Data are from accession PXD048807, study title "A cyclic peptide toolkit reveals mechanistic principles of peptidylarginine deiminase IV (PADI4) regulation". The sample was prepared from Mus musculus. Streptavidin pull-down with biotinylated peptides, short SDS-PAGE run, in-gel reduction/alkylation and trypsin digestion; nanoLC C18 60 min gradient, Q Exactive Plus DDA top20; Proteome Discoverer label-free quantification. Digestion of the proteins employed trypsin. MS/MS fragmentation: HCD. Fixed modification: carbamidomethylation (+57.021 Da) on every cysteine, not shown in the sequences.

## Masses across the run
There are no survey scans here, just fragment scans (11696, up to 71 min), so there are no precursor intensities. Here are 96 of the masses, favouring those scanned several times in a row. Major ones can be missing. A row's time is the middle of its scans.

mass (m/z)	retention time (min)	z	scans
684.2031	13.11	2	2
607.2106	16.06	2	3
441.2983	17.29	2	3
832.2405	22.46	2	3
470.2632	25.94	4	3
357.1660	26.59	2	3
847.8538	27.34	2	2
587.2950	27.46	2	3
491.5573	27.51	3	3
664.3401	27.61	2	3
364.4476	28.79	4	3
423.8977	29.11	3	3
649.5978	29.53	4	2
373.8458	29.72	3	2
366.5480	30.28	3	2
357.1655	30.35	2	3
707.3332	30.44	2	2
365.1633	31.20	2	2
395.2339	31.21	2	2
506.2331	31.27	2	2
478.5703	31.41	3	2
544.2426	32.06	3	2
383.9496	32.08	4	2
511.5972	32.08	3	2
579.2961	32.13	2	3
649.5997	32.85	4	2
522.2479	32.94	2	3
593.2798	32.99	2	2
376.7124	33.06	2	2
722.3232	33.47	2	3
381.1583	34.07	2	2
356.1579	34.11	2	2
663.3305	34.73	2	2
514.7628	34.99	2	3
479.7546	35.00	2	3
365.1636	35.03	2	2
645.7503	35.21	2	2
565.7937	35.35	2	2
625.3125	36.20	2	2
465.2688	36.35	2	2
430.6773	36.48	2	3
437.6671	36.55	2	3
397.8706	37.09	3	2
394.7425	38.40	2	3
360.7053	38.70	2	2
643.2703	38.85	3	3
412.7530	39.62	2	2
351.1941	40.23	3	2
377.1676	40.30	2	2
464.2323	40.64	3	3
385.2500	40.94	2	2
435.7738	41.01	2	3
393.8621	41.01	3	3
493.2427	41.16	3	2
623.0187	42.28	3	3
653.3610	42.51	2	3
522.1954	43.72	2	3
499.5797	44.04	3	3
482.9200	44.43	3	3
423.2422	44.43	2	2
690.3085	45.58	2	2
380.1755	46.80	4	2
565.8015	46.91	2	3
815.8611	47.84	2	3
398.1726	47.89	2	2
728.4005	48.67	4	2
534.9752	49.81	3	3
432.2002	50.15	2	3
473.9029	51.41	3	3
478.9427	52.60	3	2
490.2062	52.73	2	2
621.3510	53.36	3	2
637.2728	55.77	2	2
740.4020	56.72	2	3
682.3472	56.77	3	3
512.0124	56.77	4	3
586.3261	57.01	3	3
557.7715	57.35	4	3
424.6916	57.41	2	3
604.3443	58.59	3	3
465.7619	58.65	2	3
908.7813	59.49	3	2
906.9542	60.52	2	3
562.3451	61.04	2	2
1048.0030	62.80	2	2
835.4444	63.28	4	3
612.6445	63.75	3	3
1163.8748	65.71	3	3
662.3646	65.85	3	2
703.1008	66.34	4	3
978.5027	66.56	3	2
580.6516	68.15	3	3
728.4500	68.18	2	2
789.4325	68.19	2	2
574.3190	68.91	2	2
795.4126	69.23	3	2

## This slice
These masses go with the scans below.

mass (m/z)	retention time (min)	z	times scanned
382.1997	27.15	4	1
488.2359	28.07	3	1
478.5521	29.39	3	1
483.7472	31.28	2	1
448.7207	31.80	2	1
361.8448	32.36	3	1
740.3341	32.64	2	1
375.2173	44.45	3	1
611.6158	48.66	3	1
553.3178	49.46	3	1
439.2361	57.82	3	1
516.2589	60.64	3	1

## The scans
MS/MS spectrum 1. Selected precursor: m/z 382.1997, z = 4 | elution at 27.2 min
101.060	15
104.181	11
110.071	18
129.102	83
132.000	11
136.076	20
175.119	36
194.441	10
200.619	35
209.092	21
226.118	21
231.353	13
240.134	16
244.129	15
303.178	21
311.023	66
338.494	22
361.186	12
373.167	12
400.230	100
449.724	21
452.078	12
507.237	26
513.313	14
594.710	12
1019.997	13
Matched peaks:
- 175.119: y1
- 303.178: y2
- 400.230: y3
- 200.619: y3++
- 513.313: y4
- 244.129: b2
- 449.724: b7++
- 507.237: b8++
- 338.494: b8+++
- 226.118: b2-H2O
- 110.071: immonium H
- 136.076: immonium Y
Peptide candidates:
- DKEYKPHDIPQR 98%

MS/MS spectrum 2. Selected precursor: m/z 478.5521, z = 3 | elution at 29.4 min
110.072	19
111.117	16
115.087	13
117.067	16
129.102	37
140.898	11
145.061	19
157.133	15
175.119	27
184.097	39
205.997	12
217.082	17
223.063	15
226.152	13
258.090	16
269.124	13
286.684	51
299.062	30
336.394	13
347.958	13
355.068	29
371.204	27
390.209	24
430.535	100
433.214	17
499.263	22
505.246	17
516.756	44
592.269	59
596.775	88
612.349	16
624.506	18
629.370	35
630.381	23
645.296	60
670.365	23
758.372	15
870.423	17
Matched peaks:
- 175.119: y1
- 286.684: y5++
- 516.756: y9++
- 596.775: y10++
- 645.296: y11++
- 430.535: y11+++
- 145.061: b2
- 670.365: y6-NH3
- 117.067: a2
Peptide candidates:
- GSPCSEEDGALRR 90%

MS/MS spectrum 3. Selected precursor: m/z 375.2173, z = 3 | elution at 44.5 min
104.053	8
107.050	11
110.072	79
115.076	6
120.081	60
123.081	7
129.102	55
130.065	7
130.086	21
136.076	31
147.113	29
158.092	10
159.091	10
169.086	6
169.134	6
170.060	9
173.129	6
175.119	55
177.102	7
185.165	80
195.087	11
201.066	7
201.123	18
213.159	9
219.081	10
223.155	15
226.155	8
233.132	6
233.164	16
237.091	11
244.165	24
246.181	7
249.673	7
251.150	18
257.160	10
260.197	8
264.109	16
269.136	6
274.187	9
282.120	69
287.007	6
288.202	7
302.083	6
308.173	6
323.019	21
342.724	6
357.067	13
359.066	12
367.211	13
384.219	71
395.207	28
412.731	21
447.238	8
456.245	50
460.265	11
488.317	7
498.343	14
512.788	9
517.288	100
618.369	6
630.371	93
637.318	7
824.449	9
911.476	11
Matched peaks:
- 175.119: y1
- 274.187: y2
- 460.265: y3
- 517.288: y4
- 630.371: y5
- 384.219: y6++
- 824.449: y7
- 412.731: y7++
- 911.476: y8
- 456.245: y8++
- 512.788: y9++
- 213.159: b2
- 158.092: y1-NH3
- 257.160: y2-NH3
- 447.238: y8-H2O++
- 185.165: a2
- 173.129: internal IS-CO
- 195.087: internal GH
- 201.123: internal IS
- 223.155: internal HL-CO
- 251.150: internal HL
- 264.109: internal SGH-H2O
- 282.120: internal SGH
- 308.173: internal GHL
- 110.072: immonium H
- 159.091: immonium W
Peptide candidates:
- VISGHLGWVR 99%

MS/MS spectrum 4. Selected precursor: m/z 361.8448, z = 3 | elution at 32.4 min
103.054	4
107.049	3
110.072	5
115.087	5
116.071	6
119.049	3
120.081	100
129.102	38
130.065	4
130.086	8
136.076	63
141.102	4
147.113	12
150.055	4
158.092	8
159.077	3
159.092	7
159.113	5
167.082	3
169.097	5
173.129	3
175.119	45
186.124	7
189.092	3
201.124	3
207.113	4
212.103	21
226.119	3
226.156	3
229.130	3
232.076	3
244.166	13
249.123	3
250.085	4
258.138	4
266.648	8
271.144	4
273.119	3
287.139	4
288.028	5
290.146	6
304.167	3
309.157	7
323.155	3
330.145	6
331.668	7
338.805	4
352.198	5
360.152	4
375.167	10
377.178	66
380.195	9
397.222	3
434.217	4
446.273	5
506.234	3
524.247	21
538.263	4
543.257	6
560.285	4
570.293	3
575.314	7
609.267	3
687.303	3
Matched peaks:
- 175.119: y1
- 290.146: y2
- 377.178: y3
- 189.092: y3++
- 524.247: y4
- 687.303: y5
- 186.124: b2
- 397.222: b4
- 560.285: b5
- 158.092: y1-NH3
- 273.119: y2-NH3
- 360.152: y3-NH3
- 506.234: y4-H2O
- 169.097: b2-NH3
- 380.195: b4-NH3
- 543.257: b5-NH3
- 212.103: internal PN
- 226.156: internal KP
- 375.167: internal PNY
- 609.267: internal PNYFS
- 120.081: immonium F
- 136.076: immonium Y
Peptide candidates:
- GKPNYFSDR 98%

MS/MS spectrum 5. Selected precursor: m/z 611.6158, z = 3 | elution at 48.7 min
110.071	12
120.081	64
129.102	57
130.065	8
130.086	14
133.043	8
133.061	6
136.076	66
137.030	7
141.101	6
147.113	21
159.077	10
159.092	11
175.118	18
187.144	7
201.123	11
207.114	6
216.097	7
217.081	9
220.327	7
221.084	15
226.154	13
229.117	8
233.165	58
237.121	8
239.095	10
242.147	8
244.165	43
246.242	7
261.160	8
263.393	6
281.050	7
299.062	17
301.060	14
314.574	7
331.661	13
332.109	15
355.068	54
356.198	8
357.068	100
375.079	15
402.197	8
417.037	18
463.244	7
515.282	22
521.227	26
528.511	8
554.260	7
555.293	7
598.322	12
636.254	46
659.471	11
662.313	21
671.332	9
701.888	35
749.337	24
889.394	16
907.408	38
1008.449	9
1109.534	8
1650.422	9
Matched peaks:
- 175.118: y1
- 521.227: y3
- 636.254: y4
- 749.337: y5
- 907.408: y7
- 1008.449: y8
- 402.197: b4
- 515.282: b5
- 662.313: b6
- 331.661: b6++
- 889.394: y7-H2O
- 133.043: immonium C(cam)
- 136.076: immonium Y
- 159.092: immonium W
Peptide candidates:
- KGTDIM(+15.99)YTGTLDCWR 99%

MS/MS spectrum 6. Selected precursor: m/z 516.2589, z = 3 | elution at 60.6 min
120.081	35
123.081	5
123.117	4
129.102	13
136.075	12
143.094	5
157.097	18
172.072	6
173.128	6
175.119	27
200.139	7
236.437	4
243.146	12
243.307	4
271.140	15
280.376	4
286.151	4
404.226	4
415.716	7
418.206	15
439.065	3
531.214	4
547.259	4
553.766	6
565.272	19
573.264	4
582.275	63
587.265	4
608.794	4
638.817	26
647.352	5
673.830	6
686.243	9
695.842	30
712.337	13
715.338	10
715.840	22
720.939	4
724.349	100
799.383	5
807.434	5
Matched peaks: no assignments
Peptide candidates: not identified

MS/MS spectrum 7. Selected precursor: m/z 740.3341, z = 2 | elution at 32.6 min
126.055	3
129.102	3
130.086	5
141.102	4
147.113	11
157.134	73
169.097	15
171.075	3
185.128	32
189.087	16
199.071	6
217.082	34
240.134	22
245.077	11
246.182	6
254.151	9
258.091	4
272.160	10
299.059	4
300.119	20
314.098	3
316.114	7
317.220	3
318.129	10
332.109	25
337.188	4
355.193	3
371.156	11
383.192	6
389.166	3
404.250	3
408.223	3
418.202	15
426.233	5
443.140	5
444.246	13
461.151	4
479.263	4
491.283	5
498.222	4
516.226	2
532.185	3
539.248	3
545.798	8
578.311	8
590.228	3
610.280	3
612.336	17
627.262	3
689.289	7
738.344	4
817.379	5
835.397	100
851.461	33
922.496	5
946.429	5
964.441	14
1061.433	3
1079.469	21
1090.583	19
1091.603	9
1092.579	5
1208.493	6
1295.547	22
Matched peaks:
- 147.113: y1
- 246.182: y2
- 317.220: y3
- 404.250: y4
- 491.283: y5
- 578.311: y6
- 738.344: y7
- 835.397: y8
- 418.202: y8++
- 964.441: y9
- 1079.469: y10
- 1295.547: y12
- 185.128: b2
- 272.160: b3
- 516.226: b5
- 129.102: y1-H2O
- 130.086: y1-NH3
- 817.379: y8-H2O
- 946.429: y9-H2O
- 254.151: b3-H2O
- 383.192: b4-H2O
- 498.222: b5-H2O
- 627.262: b6-H2O
- 157.134: a2
- 245.077: internal ED
- 258.091: internal PC
- 314.098: internal SED-H2O
- 332.109: internal SED
- 461.151: internal SEDE
- 590.228: internal PCSSSA
Peptide candidates:
- ALSEDEPCSSSAVK 99%
Likely also present: SETAPAAPAAPAPAEK (2+), giving b2 217.082, b3 318.129, b4 389.166, y4 444.246, y6 612.336, y9 851.461, y10 922.496, y12 1090.583

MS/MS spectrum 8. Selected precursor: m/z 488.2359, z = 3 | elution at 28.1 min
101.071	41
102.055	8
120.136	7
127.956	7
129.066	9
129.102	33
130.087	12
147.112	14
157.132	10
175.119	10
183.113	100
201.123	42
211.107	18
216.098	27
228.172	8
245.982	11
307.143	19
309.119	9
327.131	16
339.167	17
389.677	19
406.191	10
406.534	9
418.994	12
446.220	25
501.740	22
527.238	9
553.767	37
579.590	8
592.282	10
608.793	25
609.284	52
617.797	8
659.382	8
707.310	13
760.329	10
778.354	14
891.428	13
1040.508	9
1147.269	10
Matched peaks:
- 147.112: y1
- 307.143: y2
- 592.282: y4
- 707.310: y5
- 778.354: y6
- 389.677: y6++
- 891.428: y7
- 446.220: y7++
- 553.767: y9++
- 617.797: y10++
- 129.102: y1-H2O
- 130.087: y1-NH3
- 760.329: y6-H2O
- 501.740: y8-NH3++
- 608.793: y10-H2O++
- 609.284: y10-NH3++
- 211.107: b2-H2O
- 339.167: b3-H2O
- 102.055: a1
- 201.123: a2
- 216.098: internal QS
- 101.071: immonium Q
Peptide candidates:
- EVQSQLADRECK 99%

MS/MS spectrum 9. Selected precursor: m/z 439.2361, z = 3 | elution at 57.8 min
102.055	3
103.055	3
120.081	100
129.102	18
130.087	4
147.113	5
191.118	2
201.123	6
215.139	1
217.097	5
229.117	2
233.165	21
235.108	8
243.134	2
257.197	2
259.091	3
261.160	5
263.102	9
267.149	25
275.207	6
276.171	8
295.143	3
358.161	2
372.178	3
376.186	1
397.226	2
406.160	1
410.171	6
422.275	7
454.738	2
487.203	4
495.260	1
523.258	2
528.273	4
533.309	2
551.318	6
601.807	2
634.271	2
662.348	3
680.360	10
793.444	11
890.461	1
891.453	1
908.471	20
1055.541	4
Matched peaks:
- 147.113: y1
- 275.207: y2
- 422.275: y3
- 551.318: y4
- 680.360: y5
- 793.444: y6
- 397.226: y6++
- 908.471: y7
- 454.738: y7++
- 1055.541: y8
- 528.273: y8++
- 601.807: y9++
- 261.160: b2
- 523.258: b4
- 129.102: y1-H2O
- 130.087: y1-NH3
- 257.197: y2-H2O
- 533.309: y4-H2O
- 662.348: y5-H2O
- 890.461: y7-H2O
- 891.453: y7-NH3
- 233.165: a2
- 495.260: a4
- 201.123: internal DI-CO
- 215.139: internal IE-CO
- 229.117: internal DI
- 235.108: internal FD-CO
- 243.134: internal IE
- 259.091: internal EE
- 263.102: internal FD
- 267.149: internal FF-CO
- 276.171: internal FK
- 295.143: internal FF
- 358.161: internal DIE
- 372.178: internal IEE
- 376.186: internal FDI
- 406.160: internal EEF
- 410.171: internal FFD
- 487.203: internal DIEE
- 102.055: immonium E
- 120.081: immonium F
Peptide candidates:
- IFFDIEEFKK 99%

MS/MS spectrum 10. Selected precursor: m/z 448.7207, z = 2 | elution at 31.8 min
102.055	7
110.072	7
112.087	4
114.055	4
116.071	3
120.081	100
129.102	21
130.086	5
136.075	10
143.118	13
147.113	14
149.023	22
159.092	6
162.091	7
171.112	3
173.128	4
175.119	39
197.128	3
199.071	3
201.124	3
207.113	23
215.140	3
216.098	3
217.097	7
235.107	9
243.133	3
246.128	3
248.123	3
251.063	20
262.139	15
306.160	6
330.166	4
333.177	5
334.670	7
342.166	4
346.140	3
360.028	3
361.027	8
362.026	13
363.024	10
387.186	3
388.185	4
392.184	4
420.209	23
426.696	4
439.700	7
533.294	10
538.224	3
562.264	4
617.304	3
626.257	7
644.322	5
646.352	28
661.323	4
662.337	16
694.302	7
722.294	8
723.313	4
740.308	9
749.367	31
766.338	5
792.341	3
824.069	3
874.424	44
Matched peaks:
- 147.113: y1
- 262.139: y2
- 333.177: y3
- 420.209: y4
- 533.294: y5
- 662.337: y6
- 749.367: y7
- 235.107: b2
- 129.102: y1-H2O
- 130.086: y1-NH3
- 644.322: y6-H2O
- 217.097: b2-H2O
- 346.140: b3-H2O
- 207.113: a2
- 173.128: internal IS-CO
- 201.124: internal IS
- 215.140: internal EI-CO
- 243.133: internal EI
- 330.166: internal SEI
- 387.186: internal ISAD
- 102.055: immonium E
- 120.081: immonium F
Peptide candidates:
- FSEISADK 99%

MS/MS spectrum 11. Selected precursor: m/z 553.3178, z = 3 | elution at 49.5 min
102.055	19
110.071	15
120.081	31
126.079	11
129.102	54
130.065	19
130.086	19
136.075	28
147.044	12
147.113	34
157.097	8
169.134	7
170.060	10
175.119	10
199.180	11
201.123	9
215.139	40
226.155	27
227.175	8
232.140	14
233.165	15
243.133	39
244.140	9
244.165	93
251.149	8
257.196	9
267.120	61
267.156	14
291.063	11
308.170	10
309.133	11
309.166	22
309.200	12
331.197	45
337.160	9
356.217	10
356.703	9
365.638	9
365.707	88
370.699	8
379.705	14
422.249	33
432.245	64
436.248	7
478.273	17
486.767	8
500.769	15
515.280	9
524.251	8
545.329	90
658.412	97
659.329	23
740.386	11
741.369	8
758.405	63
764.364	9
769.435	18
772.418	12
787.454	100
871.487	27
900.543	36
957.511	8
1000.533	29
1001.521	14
Matched peaks:
- 147.113: y1
- 244.165: y2
- 331.197: y3
- 432.245: y4
- 545.329: y5
- 658.412: y6
- 787.454: y7
- 900.543: y8
- 257.196: b2
- 129.102: b2++
- 515.280: b4
- 659.329: b6
- 758.405: b7
- 379.705: b7++
- 871.487: b8
- 436.248: b8++
- 1000.533: b9
- 500.769: b9++
- 130.086: y1-NH3
- 226.155: y2-H2O
- 157.097: y3-H2O++
- 740.386: b7-H2O
- 741.369: b7-NH3
- 370.699: b7-H2O++
- 199.180: internal IL-CO
- 215.139: internal LT
- 227.175: internal IL
- 243.133: internal LE
- 356.217: internal LEI
- 102.055: immonium E
Peptide candidates:
- KKEESGVLEILTSPK 99%

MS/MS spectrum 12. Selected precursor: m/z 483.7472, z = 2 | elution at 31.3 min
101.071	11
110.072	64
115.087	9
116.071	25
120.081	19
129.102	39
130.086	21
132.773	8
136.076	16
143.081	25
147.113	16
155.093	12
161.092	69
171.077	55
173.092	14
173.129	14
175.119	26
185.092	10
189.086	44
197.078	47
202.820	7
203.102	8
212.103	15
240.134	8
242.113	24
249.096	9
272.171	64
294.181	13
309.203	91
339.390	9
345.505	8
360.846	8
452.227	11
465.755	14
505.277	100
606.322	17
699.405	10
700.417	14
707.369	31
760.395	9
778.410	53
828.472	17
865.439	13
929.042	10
Matched peaks:
- 147.113: y1
- 294.181: y2
- 505.277: y4
- 606.322: y5
- 707.369: y6
- 778.410: y7
- 865.439: y8
- 189.086: b2
- 129.102: y1-H2O
- 130.086: y1-NH3
- 760.395: y7-H2O
- 171.077: b2-H2O
- 242.113: b3-H2O
- 161.092: a2
- 173.092: internal AT
- 185.092: internal TT-H2O
- 203.102: internal TT
- 212.103: internal PN
- 120.081: immonium F
Peptide candidates:
- TSATTPNFK 99%

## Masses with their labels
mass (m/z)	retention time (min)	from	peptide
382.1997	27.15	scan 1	DKEYKPHDIPQR
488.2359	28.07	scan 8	EVQSQLADRECK
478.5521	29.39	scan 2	GSPCSEEDGALRR
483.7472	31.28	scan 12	TSATTPNFK
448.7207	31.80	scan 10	FSEISADK
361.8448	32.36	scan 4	GKPNYFSDR
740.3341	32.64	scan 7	ALSEDEPCSSSAVK
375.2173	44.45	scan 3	VISGHLGWVR
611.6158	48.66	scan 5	KGTDIM(+15.99)YTGTLDCWR
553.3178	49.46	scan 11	KKEESGVLEILTSPK
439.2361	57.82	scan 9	IFFDIEEFKK
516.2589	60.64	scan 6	unlabelled